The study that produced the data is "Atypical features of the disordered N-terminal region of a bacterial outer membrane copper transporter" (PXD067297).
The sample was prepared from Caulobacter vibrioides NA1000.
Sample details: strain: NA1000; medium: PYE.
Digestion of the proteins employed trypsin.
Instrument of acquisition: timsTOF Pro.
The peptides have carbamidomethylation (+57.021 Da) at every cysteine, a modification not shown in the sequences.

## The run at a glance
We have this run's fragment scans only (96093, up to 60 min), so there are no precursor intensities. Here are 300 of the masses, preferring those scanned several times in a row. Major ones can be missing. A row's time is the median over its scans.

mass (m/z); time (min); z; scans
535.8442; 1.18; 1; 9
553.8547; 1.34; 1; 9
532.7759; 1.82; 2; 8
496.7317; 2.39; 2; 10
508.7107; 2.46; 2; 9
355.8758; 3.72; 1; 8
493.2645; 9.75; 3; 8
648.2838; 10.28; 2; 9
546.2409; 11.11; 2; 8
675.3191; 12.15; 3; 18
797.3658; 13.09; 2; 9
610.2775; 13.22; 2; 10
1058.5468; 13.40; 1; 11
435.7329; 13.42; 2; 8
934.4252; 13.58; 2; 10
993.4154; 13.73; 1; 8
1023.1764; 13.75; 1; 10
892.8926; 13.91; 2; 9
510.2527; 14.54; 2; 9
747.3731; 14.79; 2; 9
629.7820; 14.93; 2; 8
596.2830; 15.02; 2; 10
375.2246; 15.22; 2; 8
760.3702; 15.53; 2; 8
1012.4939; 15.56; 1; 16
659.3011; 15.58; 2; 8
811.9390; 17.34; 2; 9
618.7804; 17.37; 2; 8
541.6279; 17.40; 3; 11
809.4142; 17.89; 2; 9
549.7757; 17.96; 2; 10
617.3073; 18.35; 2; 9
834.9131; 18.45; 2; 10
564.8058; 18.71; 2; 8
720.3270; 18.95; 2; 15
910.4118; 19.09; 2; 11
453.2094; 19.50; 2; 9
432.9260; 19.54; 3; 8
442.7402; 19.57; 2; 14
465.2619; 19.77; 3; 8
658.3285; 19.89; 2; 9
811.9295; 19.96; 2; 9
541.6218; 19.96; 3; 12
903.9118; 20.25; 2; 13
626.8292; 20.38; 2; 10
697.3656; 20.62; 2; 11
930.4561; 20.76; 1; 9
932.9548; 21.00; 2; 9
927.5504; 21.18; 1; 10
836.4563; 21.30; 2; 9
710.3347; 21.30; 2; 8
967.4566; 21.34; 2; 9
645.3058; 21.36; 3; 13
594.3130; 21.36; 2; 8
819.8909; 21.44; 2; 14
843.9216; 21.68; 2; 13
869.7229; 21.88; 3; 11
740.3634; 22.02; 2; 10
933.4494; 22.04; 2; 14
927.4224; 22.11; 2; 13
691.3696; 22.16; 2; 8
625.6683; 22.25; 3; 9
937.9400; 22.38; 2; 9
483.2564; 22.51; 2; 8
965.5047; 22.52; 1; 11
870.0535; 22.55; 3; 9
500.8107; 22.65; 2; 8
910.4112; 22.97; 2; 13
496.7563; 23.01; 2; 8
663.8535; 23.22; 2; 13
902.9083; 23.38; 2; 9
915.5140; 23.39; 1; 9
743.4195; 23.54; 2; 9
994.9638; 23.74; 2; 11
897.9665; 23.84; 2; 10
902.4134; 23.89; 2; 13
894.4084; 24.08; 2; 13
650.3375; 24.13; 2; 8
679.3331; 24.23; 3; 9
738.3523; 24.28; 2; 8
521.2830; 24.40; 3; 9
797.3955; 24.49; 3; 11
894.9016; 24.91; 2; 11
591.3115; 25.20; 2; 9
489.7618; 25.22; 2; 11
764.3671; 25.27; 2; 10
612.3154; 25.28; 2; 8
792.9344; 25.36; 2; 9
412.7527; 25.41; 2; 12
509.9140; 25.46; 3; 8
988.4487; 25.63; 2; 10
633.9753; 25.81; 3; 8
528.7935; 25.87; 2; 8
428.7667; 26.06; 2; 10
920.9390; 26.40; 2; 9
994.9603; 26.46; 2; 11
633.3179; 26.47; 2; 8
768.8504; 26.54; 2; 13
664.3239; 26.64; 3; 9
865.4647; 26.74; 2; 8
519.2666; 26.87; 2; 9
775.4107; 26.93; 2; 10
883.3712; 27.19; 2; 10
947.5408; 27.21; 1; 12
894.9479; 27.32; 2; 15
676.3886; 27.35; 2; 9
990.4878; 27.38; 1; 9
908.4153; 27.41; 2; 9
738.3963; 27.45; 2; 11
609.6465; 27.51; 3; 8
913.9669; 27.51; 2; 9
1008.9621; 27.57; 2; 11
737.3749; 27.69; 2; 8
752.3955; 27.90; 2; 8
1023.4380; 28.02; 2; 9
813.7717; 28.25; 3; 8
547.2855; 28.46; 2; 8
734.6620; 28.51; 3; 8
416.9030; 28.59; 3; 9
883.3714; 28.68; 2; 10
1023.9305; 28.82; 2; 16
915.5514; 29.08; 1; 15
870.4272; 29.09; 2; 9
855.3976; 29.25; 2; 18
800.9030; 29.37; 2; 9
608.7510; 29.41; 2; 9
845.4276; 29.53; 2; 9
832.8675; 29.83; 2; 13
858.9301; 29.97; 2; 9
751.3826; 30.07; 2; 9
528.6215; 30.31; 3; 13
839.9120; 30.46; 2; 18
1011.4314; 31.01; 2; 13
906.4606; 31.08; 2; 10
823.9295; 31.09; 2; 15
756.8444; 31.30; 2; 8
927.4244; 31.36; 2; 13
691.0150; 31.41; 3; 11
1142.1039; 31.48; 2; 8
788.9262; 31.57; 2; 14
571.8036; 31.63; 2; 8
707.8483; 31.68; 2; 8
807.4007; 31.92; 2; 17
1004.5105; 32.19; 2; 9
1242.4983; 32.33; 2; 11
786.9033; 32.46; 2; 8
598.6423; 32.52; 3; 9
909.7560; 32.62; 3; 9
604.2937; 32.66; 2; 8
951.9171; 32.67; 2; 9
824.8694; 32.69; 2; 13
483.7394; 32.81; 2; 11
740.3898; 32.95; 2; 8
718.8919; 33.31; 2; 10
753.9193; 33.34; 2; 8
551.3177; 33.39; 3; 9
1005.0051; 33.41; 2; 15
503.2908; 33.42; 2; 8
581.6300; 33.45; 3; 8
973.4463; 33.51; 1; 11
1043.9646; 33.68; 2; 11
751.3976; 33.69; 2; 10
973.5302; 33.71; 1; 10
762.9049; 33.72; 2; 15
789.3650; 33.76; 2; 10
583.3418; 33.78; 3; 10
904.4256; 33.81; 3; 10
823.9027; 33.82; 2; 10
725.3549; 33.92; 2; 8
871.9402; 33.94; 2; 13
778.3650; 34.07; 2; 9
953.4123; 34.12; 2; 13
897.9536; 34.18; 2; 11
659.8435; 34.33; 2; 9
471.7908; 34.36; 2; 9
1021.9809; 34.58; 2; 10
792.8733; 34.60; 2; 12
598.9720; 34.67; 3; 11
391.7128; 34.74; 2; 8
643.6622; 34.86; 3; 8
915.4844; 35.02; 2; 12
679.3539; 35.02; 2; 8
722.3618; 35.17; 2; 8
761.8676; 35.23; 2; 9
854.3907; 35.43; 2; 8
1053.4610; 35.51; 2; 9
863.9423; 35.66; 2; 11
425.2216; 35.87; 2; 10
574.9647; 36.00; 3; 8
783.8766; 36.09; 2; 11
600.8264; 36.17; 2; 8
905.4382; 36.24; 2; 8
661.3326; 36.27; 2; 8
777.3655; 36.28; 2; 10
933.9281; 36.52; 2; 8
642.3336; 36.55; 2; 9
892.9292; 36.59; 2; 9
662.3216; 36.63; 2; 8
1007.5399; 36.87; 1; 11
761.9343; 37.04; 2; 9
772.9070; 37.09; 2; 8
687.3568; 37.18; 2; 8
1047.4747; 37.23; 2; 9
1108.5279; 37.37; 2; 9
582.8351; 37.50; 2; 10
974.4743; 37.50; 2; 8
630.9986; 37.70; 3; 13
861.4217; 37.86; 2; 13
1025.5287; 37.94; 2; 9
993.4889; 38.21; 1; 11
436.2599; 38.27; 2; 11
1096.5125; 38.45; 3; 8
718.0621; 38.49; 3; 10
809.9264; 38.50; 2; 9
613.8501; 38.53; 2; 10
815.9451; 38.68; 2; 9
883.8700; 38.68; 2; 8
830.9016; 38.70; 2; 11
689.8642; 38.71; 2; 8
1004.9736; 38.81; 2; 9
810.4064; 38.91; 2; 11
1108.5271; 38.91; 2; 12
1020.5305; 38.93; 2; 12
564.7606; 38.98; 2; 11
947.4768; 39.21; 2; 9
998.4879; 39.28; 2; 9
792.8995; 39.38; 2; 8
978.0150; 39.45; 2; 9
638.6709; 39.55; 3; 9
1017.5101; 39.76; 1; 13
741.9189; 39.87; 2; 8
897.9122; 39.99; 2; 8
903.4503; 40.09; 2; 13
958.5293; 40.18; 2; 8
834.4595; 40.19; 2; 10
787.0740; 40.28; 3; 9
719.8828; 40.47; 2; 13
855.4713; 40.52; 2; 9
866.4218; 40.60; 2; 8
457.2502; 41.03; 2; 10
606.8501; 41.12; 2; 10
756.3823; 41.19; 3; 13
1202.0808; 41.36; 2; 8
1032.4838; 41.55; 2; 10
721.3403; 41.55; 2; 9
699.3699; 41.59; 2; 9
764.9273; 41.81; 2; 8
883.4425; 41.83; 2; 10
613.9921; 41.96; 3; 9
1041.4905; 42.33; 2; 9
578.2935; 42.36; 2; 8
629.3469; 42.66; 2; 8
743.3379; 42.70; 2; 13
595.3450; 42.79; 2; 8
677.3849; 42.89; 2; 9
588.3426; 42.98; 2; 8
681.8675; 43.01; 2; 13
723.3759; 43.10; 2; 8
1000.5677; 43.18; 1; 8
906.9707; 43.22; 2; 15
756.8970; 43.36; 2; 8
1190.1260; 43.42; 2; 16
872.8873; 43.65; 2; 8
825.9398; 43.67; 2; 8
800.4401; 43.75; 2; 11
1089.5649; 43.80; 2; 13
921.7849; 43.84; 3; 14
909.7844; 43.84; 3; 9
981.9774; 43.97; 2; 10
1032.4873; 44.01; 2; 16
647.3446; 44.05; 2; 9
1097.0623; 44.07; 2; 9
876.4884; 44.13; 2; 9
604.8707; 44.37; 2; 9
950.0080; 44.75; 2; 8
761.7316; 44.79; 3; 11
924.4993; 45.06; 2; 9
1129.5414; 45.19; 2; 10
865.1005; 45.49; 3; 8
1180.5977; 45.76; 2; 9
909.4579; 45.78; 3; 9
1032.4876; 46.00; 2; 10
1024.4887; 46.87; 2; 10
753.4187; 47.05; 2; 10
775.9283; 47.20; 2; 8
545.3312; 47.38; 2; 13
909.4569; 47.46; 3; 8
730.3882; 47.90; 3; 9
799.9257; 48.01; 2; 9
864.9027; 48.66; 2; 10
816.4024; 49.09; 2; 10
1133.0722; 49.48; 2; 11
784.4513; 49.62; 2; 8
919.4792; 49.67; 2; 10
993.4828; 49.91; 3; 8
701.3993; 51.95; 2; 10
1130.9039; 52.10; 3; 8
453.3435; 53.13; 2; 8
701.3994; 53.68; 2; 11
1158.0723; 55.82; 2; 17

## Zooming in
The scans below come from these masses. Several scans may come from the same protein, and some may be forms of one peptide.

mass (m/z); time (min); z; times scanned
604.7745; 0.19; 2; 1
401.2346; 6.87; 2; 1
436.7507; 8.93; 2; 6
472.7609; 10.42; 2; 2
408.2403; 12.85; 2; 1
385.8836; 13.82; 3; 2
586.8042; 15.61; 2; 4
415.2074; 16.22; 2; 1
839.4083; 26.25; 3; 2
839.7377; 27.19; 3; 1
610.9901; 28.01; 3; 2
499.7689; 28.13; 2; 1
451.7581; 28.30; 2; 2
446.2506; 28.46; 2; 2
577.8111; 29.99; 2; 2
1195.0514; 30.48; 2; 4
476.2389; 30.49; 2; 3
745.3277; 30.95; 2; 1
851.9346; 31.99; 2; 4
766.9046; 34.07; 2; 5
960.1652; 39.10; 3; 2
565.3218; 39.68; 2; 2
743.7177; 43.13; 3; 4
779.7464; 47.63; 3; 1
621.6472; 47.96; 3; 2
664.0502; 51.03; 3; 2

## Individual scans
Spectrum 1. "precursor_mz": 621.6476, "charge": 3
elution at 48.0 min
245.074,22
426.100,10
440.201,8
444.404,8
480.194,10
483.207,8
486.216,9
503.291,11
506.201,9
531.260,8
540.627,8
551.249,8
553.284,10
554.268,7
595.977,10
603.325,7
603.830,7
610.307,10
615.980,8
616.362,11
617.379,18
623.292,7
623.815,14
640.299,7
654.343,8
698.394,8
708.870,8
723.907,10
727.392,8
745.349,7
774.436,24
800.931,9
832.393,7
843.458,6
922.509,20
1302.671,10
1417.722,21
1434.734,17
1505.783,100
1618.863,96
Call: DEIAQTHFFSAIADGLK (90%)
Protein: Parvulin-like PPIase (CCNA_01971, A0A0H3C975)
Interpreted peaks: 245.074: b2 | 503.291: y5 | 603.325: y11 2+ | 603.830: y11 2+ isotope | 615.980: parent-NH3 3+ | 616.362: y6 | 640.299: b6-H2O | 708.870: y13-H2O 2+ | 774.436: y8 | 800.931: y15-H2O 2+ | 1417.722: y13-NH3 | 1434.734: y13 | 1505.783: y14 | 1618.863: y15

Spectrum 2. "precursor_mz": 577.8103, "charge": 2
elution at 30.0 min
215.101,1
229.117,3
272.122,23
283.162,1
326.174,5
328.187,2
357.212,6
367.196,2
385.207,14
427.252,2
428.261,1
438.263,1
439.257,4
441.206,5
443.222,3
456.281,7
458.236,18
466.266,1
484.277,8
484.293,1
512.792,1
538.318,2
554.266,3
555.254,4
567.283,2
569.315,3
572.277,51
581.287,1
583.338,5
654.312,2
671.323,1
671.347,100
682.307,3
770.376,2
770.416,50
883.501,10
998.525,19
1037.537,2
Call: GVDLVVNPGER (99%)
Protein: ABC transporter ATP-binding protein (CCNA_01835, A0A0H3CAF2)
Interpreted peaks: 215.101: int. VD | 229.117: int. DL | 272.122: b3 | 328.187: int. VDL | 357.212: a4 | 367.196: b4-H2O | 385.207: b4 | 427.252: int. VDLV | 441.206: y4-NH3 | 456.281: a5 | 458.236: y4 | 466.266: b5-H2O | 484.277: b5 | 554.266: y5-H2O | 555.254: y5-NH3 | 572.277: y5 | 583.338: b6 | 671.347: y6 | 770.416: y7 | 883.501: y8 | 998.525: y9

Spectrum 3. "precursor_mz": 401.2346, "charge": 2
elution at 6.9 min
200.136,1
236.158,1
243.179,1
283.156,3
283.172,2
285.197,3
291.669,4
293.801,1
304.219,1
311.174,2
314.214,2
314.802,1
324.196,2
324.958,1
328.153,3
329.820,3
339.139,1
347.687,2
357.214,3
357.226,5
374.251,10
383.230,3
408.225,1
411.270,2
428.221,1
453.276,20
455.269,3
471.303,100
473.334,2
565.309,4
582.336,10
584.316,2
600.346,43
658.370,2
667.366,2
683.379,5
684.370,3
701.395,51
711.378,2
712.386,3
Call: VTEPAKR isolated at M+1 (80%); else other (20%)
Protein: Electron transfer flavoprotein subunit beta (CCNA_00764, A0A0H3C4K0), if the peptide is right
Interpreted peaks: 236.158: y4 2+ | 291.669: y5-H2O 2+ | 328.153: int. TEP | 357.226: y3-NH3 | 374.251: y3 | 471.303: y4 | 582.336: y5-H2O | 600.346: y5 | 683.379: y6-H2O | 684.370: y6-NH3 | 701.395: y6

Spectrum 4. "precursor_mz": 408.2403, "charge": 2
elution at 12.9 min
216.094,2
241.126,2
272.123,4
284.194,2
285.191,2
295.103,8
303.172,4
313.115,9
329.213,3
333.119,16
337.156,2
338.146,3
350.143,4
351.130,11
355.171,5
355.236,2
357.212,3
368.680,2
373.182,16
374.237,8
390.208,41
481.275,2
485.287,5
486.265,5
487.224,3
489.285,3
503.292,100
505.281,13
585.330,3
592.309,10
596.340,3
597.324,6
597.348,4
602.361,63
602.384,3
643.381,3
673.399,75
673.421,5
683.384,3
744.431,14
Call: AAAVISQR (99%)
Protein: Parvulin-like PPIase (CCNA_01971, A0A0H3C975)
Interpreted peaks: 284.194: int. AVI | 303.172: y2 | 355.236: int. AAVI | 373.182: y3-NH3 | 390.208: y3 | 485.287: y4-H2O | 486.265: y4-NH3 | 503.292: y4 | 585.330: y5-NH3 | 602.361: y5 | 673.399: y6 | 744.431: y7

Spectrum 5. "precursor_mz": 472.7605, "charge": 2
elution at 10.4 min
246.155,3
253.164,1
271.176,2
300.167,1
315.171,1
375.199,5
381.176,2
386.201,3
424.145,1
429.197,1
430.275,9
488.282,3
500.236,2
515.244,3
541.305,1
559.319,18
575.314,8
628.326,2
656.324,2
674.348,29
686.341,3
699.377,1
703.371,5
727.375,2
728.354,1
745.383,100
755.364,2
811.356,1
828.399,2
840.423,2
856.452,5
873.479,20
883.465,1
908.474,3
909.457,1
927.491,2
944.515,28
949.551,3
Call: AKADELAAR (99%)
Protein: Parvulin-like PPIase (CCNA_01971, A0A0H3C975)
Interpreted peaks: 246.155: y2 | 253.164: b3-H2O | 271.176: b3 | 300.167: y3-NH3 | 386.201: b4 | 429.197: int. ADEL | 430.275: y4 | 515.244: b5 | 541.305: y5-H2O | 559.319: y5 | 628.326: b6 | 674.348: y6 | 727.375: y7-H2O | 728.354: y7-NH3 | 745.383: y7 | 856.452: y8-NH3 | 873.479: y8 | 944.515: parent
Probably co-isolated: ENQSLEAR/2 at m/z 473.73, with 375.199: y3 | 488.282: y4 | 575.314: y5 | 703.371: y6

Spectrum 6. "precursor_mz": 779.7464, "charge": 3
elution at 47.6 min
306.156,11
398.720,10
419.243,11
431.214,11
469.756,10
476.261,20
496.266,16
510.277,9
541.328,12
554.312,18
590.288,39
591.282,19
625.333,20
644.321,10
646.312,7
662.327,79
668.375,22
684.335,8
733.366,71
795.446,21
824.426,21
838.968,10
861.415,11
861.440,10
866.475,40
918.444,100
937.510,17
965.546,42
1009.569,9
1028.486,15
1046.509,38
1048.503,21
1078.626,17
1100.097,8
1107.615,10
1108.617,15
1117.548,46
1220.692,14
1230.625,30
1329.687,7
Call: AAPTANVAQIAVLAQGQAAN(+0.98)GLMR (99%)
Protein: Parvulin-like PPIase (CCNA_01971, A0A0H3C975)
Interpreted peaks: 306.156: y2 | 419.243: y3 | 431.214: y8 2+ | 476.261: y4 | 591.282: y5 | 625.333: b7 | 662.327: y6 | 733.366: y7 | 824.426: b9 | 861.415: y8 | 918.444: y9 | 937.510: b10 | 1046.509: y10 | 1107.615: b12 | 1117.548: y11 | 1220.692: b13 | 1230.625: y12 | 1329.687: y13

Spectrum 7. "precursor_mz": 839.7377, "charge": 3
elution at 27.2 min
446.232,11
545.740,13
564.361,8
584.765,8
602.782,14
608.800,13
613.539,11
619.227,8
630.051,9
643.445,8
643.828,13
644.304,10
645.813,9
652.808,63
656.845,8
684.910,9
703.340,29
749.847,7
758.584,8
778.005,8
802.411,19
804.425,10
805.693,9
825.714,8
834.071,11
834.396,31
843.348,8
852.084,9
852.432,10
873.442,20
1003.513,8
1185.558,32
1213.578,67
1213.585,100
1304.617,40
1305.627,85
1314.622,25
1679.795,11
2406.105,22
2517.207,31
Call: KAMEQQN(+0.98)GTTLTPDQAVEQGVDR (70%); else KAMEQ(+0.98)QNGTTLTPDQAVEQGVDR (10%); else KAMEQQ(+0.98)NGTTLTPDQAVEQGVDR (10%)
Protein: Parvulin-like PPIase (CCNA_01971, A0A0H3C975)
Interpreted peaks for the leading candidate: 446.232: y4 | 545.740: b10 2+ | 644.304: b12-NH3 2+ | 652.808: b12 2+ | 703.340: y6 | 749.847: b14-H2O 2+ | 802.411: y7 | 834.071: parent-NH3 3+ | 873.442: y8 | 1185.558: b11-H2O | 1213.578: y11 | 1304.617: b12 | 1314.622: y12

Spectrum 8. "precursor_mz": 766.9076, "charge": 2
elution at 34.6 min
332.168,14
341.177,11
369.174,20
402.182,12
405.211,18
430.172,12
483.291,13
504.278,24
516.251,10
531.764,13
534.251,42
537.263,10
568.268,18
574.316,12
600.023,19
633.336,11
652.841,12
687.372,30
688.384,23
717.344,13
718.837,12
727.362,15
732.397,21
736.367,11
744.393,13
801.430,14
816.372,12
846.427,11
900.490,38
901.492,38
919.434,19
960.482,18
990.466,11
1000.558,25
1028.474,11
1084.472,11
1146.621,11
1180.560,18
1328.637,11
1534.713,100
Call: EVSAFVVNPSTVQR (90%)
Protein: Parvulin-like PPIase (CCNA_01971, A0A0H3C975)
Interpreted peaks: 369.174: b4-H2O | 405.211: int. VSAF | 516.251: b5-H2O | 534.251: b5 | 633.336: b6 | 652.841: y12 2+ | 687.372: y6 | 732.397: b7 | 801.430: y7 | 846.427: b8 | 900.490: y8 | 901.492: y8 isotope | 1146.621: y10

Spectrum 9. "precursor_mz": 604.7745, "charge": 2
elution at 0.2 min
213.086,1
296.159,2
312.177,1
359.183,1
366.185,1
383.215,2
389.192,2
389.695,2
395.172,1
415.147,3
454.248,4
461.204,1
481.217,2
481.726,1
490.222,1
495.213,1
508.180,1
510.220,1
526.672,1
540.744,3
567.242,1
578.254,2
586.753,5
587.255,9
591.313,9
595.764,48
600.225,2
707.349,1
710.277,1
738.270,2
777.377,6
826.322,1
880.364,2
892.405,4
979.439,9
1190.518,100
Call: QTSDADHAAHR (99%)
Protein: DUF4282 domain-containing protein (CCNA_00961, A0A0H3C623)
Interpreted peaks: 213.086: b2-NH3 | 296.159: y5 2+ | 312.177: y2 | 366.185: y3-NH3 | 383.215: y3 | 389.192: y7 2+ | 415.147: b4-NH3 | 454.248: y4 | 481.217: y9-H2O 2+ | 490.222: y9 2+ | 540.744: y10 2+ | 591.313: y5 | 595.764: parent-H2O 2+ | 600.225: b6-H2O | 738.270: b7-NH3 | 777.377: y7 | 826.322: b8 | 892.405: y8 | 979.439: y9

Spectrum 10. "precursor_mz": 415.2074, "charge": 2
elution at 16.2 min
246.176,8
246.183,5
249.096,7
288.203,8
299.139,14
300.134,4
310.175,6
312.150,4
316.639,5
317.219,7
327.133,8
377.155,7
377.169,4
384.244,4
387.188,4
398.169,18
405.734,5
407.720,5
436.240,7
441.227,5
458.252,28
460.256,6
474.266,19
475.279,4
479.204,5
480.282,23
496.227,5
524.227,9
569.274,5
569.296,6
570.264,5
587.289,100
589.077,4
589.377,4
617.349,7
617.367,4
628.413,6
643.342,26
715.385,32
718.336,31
Call: GEYYAVK (85%); else other (15%)
Protein: Parvulin-like PPIase (CCNA_01971, A0A0H3C975)
Interpreted peaks: 246.183: y2 | 317.219: y3 | 480.282: y4 | 643.342: y5

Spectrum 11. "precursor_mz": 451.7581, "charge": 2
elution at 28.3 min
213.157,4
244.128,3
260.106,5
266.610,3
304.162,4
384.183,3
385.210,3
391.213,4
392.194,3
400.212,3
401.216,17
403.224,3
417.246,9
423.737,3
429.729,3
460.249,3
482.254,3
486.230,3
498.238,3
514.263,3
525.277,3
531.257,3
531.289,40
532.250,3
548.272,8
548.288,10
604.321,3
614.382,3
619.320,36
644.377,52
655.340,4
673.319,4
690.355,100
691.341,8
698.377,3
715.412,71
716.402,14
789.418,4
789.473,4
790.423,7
Call: LVAAFPER (99%)
Protein: Haloalkane dehalogenase (dhmA, B8H3S9)
Interpreted peaks: 213.157: b2 | 304.162: y2 | 384.183: y3-NH3 | 401.216: y3 | 531.257: y4-NH3 | 548.288: y4 | 619.320: y5 | 673.319: y6-NH3 | 690.355: y6 | 789.418: y7
Probably co-isolated: GMALNLER/2 at m/z 452.24, with 260.106: b3 | 417.246: y3 | 531.289: y4 | 644.377: y5 | 715.412: y6

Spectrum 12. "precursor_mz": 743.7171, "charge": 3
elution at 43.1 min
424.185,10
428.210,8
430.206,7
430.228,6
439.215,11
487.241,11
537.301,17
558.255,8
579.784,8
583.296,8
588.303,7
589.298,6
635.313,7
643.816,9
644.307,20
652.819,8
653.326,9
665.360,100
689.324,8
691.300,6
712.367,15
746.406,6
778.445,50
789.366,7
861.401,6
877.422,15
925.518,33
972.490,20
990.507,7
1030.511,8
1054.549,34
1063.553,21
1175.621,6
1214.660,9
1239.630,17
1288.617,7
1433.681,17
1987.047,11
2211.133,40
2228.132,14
Call: QNAQQHVALGQEFLGAAFTAK (90%)
Protein: Parvulin-like PPIase (CCNA_01971, A0A0H3C975)
Interpreted peaks: 424.185: b4-H2O | 428.210: int. LGQE | 430.206: b8-H2O 2+ | 439.215: b8 2+ | 487.241: b9-NH3 2+ | 537.301: y5 | 579.784: b11-NH3 2+ | 583.296: y11-NH3 2+ | 588.303: b11 2+ | 643.816: b12-H2O 2+ | 644.307: b12-NH3 2+ | 652.819: b12 2+ | 653.326: b12 2+ isotope | 665.360: y7 | 778.445: y8 | 789.366: b7-NH3 | 877.422: b8 | 925.518: y9 | 972.490: b9-H2O | 990.507: b9 | 1030.511: b10-NH3 | 1054.549: y10 | 1239.630: y12 | 1433.681: b13-H2O | 1987.047: y19

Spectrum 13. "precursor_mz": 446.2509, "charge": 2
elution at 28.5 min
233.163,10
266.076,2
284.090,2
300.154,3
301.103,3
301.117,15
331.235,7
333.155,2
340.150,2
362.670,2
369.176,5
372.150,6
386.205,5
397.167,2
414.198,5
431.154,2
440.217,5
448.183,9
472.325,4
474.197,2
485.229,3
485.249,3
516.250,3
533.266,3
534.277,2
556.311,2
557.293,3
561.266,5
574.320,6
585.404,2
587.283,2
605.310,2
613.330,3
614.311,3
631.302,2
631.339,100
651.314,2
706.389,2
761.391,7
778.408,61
Call: LFGQDLAK (99%)
Protein: ABC transporter ATP-binding protein (CCNA_01835, A0A0H3CAF2)
Interpreted peaks: 233.163: a2 | 300.154: int. DLA | 301.117: int. GQD | 331.235: y3 | 333.155: int. FGQ | 414.198: int. GQDL | 448.183: int. FGQD | 556.311: y5-H2O | 557.293: y5-NH3 | 561.266: b5 | 574.320: y5 | 613.330: y6-H2O | 614.311: y6-NH3 | 631.339: y6 | 778.408: y7

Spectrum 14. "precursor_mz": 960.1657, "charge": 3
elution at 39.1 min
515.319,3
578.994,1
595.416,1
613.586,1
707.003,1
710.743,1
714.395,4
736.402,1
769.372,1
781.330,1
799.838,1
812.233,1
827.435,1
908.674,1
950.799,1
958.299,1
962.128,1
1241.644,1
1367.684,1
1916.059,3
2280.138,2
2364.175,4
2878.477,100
Call: LVADTVHEQMSQLPPTTRPFDPITGK (60%); else other (40%)
Protein: Parvulin-like PPIase (CCNA_01971, A0A0H3C975), if the peptide is right
Interpreted peaks: 515.319: y5 | 736.402: b7 | 2280.138: y20 | 2364.175: b21 | 2878.477: parent

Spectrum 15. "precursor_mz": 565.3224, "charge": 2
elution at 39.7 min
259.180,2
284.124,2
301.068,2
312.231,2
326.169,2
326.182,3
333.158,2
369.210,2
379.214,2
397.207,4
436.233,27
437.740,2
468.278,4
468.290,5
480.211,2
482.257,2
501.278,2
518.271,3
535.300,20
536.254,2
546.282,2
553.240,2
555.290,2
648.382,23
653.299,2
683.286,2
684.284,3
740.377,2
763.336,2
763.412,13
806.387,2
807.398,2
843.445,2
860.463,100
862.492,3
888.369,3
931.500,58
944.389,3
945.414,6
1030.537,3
Call: VVAPDLVGFGR (99%)
Protein: Haloalkane dehalogenase (dhmA, B8H3S9)
Interpreted peaks: 284.124: int. APD | 326.169: int. PDL | 379.214: y3 | 397.207: int. APDL | 436.233: y4 | 482.257: b5 | 518.271: y5-NH3 | 535.300: y5 | 648.382: y6 | 763.412: y7 | 843.445: y8-NH3 | 860.463: y8 | 931.500: y9

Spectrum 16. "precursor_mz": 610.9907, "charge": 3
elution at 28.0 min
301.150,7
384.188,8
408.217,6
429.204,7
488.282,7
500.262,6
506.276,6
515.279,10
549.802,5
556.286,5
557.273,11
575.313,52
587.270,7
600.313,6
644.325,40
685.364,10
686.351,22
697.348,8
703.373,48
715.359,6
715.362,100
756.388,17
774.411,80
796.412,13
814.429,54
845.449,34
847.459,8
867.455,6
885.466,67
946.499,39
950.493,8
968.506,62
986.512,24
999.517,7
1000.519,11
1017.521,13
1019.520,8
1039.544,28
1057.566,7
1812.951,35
Call: KGESLEAVATAAQSNVQK (99%)
Protein: Parvulin-like PPIase (CCNA_01971, A0A0H3C975)
Interpreted peaks: 301.150: int. SNV | 384.188: b4-H2O | 488.282: y4 | 500.262: y10-H2O 2+ | 515.279: b5 | 549.802: y11-H2O 2+ | 556.286: b12-NH3 2+ | 575.313: y5 | 644.325: b6 | 685.364: y6-H2O | 686.351: y6-NH3 | 697.348: b7-H2O | 703.373: y6 | 715.362: b7 | 774.411: y7 | 796.412: b8-H2O | 814.429: b8 | 845.449: y8 | 867.455: b9-H2O | 885.466: b9 | 946.499: y9 | 968.506: b10-H2O | 986.512: b10 | 999.517: y10-H2O | 1017.521: y10 | 1039.544: b11-H2O

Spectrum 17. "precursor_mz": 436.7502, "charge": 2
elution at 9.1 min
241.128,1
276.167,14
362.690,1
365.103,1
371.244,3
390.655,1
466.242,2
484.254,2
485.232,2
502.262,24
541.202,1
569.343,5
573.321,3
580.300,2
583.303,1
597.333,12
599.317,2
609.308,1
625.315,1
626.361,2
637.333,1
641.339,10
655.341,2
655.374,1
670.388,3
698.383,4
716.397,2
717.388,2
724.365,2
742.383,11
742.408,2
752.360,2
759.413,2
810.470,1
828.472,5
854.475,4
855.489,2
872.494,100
Call: LTRPETR (95%)
Protein: Parvulin-like PPIase (CCNA_01971, A0A0H3C975)
Interpreted peaks: 276.167: y2 | 371.244: b3 | 484.254: y4-H2O | 485.232: y4-NH3 | 502.262: y4 | 569.343: a5 | 597.333: b5 | 641.339: y5-NH3 | 670.388: a6 | 698.383: b6 | 742.383: y6-NH3 | 759.413: y6 | 872.494: parent

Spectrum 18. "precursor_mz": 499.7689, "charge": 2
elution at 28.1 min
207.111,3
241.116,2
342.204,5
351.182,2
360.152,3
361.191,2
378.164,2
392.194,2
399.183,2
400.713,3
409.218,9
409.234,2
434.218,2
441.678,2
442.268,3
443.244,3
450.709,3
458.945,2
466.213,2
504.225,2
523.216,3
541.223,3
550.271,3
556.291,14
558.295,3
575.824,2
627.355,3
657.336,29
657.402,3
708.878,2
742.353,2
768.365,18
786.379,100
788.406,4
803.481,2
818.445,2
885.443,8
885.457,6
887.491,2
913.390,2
Call: LVETFYAR (99%)
Protein: Truncated hemoglobin (CCNA_03152, A0A0H3CE28)
Interpreted peaks: 342.204: b3 | 378.164: int. ETF | 392.194: y3-NH3 | 409.218: y3 | 434.218: y7-H2O 2+ | 443.244: b4 | 556.291: y4 | 657.336: y5 | 768.365: y6-H2O | 786.379: y6 | 885.443: y7

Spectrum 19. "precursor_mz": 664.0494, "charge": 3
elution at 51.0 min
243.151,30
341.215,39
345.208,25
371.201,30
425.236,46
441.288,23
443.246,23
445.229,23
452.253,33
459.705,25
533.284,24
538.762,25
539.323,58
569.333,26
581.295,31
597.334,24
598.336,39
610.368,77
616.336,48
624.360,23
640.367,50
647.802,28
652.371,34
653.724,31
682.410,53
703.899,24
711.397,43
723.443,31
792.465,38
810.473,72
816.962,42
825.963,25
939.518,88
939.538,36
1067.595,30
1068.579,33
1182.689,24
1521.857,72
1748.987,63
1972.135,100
Call: QIVQELVLQESLAAALHK (99%)
Protein: Parvulin-like PPIase (CCNA_01971, A0A0H3C975)
Interpreted peaks: 341.215: b3 | 452.253: b4-NH3 | 539.323: y5 | 581.295: b5-NH3 | 610.368: y6 | 640.367: y12 2+ | 711.397: b6 | 723.443: y7 | 792.465: b7-H2O | 810.473: b7 | 816.962: y15-NH3 2+ | 939.518: y9 | 1067.595: y10 | 1521.857: y14 | 1748.987: y16

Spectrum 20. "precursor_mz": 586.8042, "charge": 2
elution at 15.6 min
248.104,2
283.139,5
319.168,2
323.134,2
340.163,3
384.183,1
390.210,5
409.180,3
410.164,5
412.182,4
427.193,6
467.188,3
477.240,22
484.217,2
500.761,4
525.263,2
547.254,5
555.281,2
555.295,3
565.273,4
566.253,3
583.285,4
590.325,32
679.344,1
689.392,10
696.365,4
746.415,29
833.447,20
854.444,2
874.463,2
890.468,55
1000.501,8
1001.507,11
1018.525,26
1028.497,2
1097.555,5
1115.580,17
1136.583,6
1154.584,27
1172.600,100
Call: GPQGSGVISAGSR (99%)
Protein: Parvulin-like PPIase (CCNA_01971, A0A0H3C975)
Interpreted peaks: 283.139: b3 | 319.168: y3 | 323.134: b4-NH3 | 340.163: b4 | 390.210: y4 | 409.180: b5-H2O | 410.164: b5-NH3 | 427.193: b5 | 467.188: b6-NH3 | 477.240: y5 | 484.217: b6 | 500.761: y11-H2O 2+ | 565.273: b7-H2O | 566.253: b7-NH3 | 583.285: b7 | 590.325: y6 | 679.344: b8-NH3 | 689.392: y7 | 696.365: b8 | 746.415: y8 | 833.447: y9 | 854.444: b10 | 890.468: y10 | 1001.507: y11-NH3 | 1018.525: y11 | 1115.580: y12 | 1172.600: parent

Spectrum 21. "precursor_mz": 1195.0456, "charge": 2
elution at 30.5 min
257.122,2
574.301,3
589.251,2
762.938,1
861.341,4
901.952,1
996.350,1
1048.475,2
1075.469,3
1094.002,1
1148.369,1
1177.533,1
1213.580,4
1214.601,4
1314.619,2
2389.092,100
Call: AMEQQN(+0.98)GTTLTPDQAVEQGVDR (45%); else AMEQQ(+0.98)NGTTLTPDQAVEQGVDR (5%); else AMEQ(+0.98)QNGTTLTPDQAVEQGVDR (5%); else other (45%)
Protein: Parvulin-like PPIase (CCNA_01971, A0A0H3C975), if the peptide is right
Interpreted peaks for the leading candidate: 574.301: y5 | 861.341: b8 | 1075.469: b10 | 1094.002: y20 2+ | 1213.580: y11 | 1314.619: y12 | 2389.092: parent

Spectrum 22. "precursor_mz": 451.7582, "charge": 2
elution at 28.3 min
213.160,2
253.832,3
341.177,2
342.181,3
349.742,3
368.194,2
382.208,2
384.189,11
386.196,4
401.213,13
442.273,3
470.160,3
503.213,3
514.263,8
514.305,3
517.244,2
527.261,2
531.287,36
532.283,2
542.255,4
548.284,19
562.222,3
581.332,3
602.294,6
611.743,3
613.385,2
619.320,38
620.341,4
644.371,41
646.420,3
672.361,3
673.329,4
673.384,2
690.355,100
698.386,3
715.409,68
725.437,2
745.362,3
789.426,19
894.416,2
Same precursor as scan 11 and at about the same time. Recurring here: that scan's b2, y3, y4, y5, y6 and y7.
Call: LVAAFPER (99%)
Protein: Haloalkane dehalogenase (dhmA, B8H3S9)
Interpreted peaks: 213.160: b2 | 384.189: y3-NH3 | 401.213: y3 | 548.284: y4 | 602.294: y5-NH3 | 619.320: y5 | 673.329: y6-NH3 | 690.355: y6 | 789.426: y7

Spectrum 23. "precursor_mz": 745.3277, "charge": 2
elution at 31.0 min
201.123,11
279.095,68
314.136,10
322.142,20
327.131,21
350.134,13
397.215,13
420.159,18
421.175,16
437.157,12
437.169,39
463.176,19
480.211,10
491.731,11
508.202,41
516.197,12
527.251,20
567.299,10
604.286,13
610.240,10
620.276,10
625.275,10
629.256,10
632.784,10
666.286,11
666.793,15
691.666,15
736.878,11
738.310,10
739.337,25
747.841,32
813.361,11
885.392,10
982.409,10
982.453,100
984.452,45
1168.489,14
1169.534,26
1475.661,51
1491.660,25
Call: SAYDAPFPDESYK (99%)
Protein: Haloalkane dehalogenase (dhmA, B8H3S9)
Interpreted peaks: 322.142: b3 | 350.134: int. AYD | 397.215: y3 | 421.175: int. AYDA | 437.169: b4 | 480.211: a5 | 491.731: y8 2+ | 508.202: b5 | 527.251: y9 2+ | 666.286: y11 2+ | 666.793: y11 2+ isotope | 885.392: y7 | 982.453: y8

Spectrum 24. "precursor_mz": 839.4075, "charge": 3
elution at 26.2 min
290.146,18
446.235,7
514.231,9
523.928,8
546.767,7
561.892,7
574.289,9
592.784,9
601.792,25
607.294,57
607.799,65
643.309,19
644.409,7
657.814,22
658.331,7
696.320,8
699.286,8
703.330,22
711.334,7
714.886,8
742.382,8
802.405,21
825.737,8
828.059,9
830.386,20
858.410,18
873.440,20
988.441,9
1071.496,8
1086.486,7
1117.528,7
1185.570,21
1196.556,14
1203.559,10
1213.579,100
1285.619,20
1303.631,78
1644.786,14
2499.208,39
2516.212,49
Call: KAMEQQNGTTLTPDQAVEQGVDR (90%)
Protein: Parvulin-like PPIase (CCNA_01971, A0A0H3C975)
Interpreted peaks: 290.146: y2 | 446.235: y4 | 574.289: y5 | 592.784: b11-H2O 2+ | 601.792: b11 2+ | 607.294: y11 2+ | 607.799: y11 2+ isotope | 643.309: b12-H2O 2+ | 657.814: y12 2+ | 703.330: y6 | 802.405: y7 | 830.386: b7 | 873.440: y8 | 988.441: b9 | 1071.496: b10-H2O | 1196.556: y11-NH3 | 1213.579: y11 | 1285.619: b12-H2O | 1303.631: b12 | 2516.212: parent

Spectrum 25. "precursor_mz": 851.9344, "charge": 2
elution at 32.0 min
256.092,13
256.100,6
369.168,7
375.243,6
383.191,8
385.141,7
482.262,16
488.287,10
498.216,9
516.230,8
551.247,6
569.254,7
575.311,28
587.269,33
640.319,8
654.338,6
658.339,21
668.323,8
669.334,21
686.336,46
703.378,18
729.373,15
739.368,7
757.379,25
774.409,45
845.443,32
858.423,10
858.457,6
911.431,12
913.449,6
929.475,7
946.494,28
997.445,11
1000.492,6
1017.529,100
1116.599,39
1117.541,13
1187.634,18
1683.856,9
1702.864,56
Compared with scan 16, this peptide measures about 128.10 Da lighter. Shared peaks include scan 16's y4, y5, y6, y7, y8, y9 and y10. Moved by the same mass: that scan's b6 to 516.230 (b5 here), b7 to 587.269 (b6 here), b8 to 686.336 (b7 here), b9 to 757.379 (b8 here), b10 to 858.423 (b9 here).
Call: GESLEAVATAAQSNVQK (99%)
Protein: Parvulin-like PPIase (CCNA_01971, A0A0H3C975)
Interpreted peaks: 256.092: b3-H2O | 488.287: y4 | 498.216: b5-H2O | 516.230: b5 | 569.254: b6-H2O | 575.311: y5 | 587.269: b6 | 658.339: a7 | 668.323: b7-H2O | 686.336: b7 | 703.378: y6 | 729.373: a8 | 739.368: b8-H2O | 757.379: b8 | 774.409: y7 | 845.443: y8 | 858.423: b9 | 911.431: b10-H2O | 929.475: b10 | 946.494: y9 | 1000.492: b11 | 1017.529: y10 | 1116.599: y11 | 1187.634: y12 | 1702.864: parent

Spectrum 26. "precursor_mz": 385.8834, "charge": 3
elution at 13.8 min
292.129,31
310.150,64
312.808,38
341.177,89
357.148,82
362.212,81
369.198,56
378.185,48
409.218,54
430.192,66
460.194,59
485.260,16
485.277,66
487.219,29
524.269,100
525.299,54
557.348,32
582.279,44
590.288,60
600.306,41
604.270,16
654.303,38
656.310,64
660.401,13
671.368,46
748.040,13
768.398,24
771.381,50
Call: LGKGEDPAAVAK (90%)
Protein: Parvulin-like PPIase (CCNA_01971, A0A0H3C975)
Interpreted peaks: 485.277: b5 | 582.279: b6-H2O | 600.306: b6 | 671.368: y7 | 768.398: b8

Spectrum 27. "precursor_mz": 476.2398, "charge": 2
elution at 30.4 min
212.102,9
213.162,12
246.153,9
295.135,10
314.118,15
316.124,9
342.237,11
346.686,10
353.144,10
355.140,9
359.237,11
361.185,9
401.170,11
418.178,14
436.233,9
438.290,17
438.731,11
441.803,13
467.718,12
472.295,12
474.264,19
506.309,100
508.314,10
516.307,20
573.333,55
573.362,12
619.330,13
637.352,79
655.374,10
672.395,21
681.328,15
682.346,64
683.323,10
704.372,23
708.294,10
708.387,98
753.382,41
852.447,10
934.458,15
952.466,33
Call: GGEAMFLAR (99%)
Protein: Haloalkane dehalogenase (dhmA, B8H3S9)
Interpreted peaks: 246.153: y2 | 359.237: y3 | 438.731: y8-H2O 2+ | 467.718: parent-NH3 2+ | 506.309: y4 | 637.352: y5 | 708.387: y6

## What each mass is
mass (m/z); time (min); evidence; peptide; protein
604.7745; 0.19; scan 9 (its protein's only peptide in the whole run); QTSDADHAAHR; DUF4282 domain-containing protein (A0A0H3C623) (rests on one peptide)
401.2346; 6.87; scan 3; VTEPAKR isolated at M+1 (uncertain); Electron transfer flavoprotein subunit beta (A0A0H3C4K0), if the peptide is right
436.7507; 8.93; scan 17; LTRPETR; Parvulin-like PPIase (A0A0H3C975)
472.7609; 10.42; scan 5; AKADELAAR; Parvulin-like PPIase (A0A0H3C975)
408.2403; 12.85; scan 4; AAAVISQR; Parvulin-like PPIase (A0A0H3C975)
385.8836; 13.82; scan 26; LGKGEDPAAVAK; Parvulin-like PPIase (A0A0H3C975)
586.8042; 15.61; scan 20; GPQGSGVISAGSR; Parvulin-like PPIase (A0A0H3C975)
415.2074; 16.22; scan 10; GEYYAVK; Parvulin-like PPIase (A0A0H3C975)
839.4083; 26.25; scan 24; KAMEQQNGTTLTPDQAVEQGVDR; Parvulin-like PPIase (A0A0H3C975)
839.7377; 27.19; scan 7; KAMEQQN(+0.98)GTTLTPDQAVEQGVDR (site uncertain); Parvulin-like PPIase (A0A0H3C975)
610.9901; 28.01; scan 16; KGESLEAVATAAQSNVQK; Parvulin-like PPIase (A0A0H3C975)
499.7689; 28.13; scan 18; LVETFYAR; Truncated hemoglobin (A0A0H3CE28)
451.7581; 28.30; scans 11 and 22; LVAAFPER; dhmA
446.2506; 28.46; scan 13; LFGQDLAK; ABC transporter ATP-binding protein (A0A0H3CAF2)
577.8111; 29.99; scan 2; GVDLVVNPGER; ABC transporter ATP-binding protein (A0A0H3CAF2)
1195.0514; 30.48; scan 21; AMEQQN(+0.98)GTTLTPDQAVEQGVDR (only a guess); Parvulin-like PPIase (A0A0H3C975), if the peptide is right
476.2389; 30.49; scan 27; GGEAMFLAR; dhmA
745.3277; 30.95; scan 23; SAYDAPFPDESYK; dhmA
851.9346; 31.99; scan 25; GESLEAVATAAQSNVQK; Parvulin-like PPIase (A0A0H3C975)
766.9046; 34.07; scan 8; EVSAFVVNPSTVQR; Parvulin-like PPIase (A0A0H3C975)
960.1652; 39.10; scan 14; LVADTVHEQMSQLPPTTRPFDPITGK (uncertain); Parvulin-like PPIase (A0A0H3C975), if the peptide is right
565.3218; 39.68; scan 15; VVAPDLVGFGR; dhmA
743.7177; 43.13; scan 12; QNAQQHVALGQEFLGAAFTAK; Parvulin-like PPIase (A0A0H3C975)
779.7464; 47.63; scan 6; AAPTANVAQIAVLAQGQAAN(+0.98)GLMR; Parvulin-like PPIase (A0A0H3C975)
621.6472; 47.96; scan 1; DEIAQTHFFSAIADGLK; Parvulin-like PPIase (A0A0H3C975)
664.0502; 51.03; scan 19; QIVQELVLQESLAAALHK; Parvulin-like PPIase (A0A0H3C975)

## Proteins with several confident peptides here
- Scans 1, 4, 5, 6, 7, 8, 10, 12, 16, 17, 19, 20, 24, 25 and 26: 14 peptides of Parvulin-like PPIase (CCNA_01971, A0A0H3C975). These scans cover residues 36-48, 64-104, 164-180, 198-211, 231-237, 289-308, 462-468, 502-510, 513-530, 538-558 and 584-607 of its 654 residues. Scans 14 and 21 may belong here too.
- Scans 2 and 13: 2 peptides of ABC transporter ATP-binding protein (CCNA_01835, A0A0H3CAF2). These scans cover residues 32-42 and 73-80 of its 228 residues.
- Scans 11, 15, 22, 23 and 27: 4 peptides of Haloalkane dehalogenase (dhmA, B8H3S9). These scans cover residues 76-86, 132-139, 193-205 and 254-262 of its 302 residues.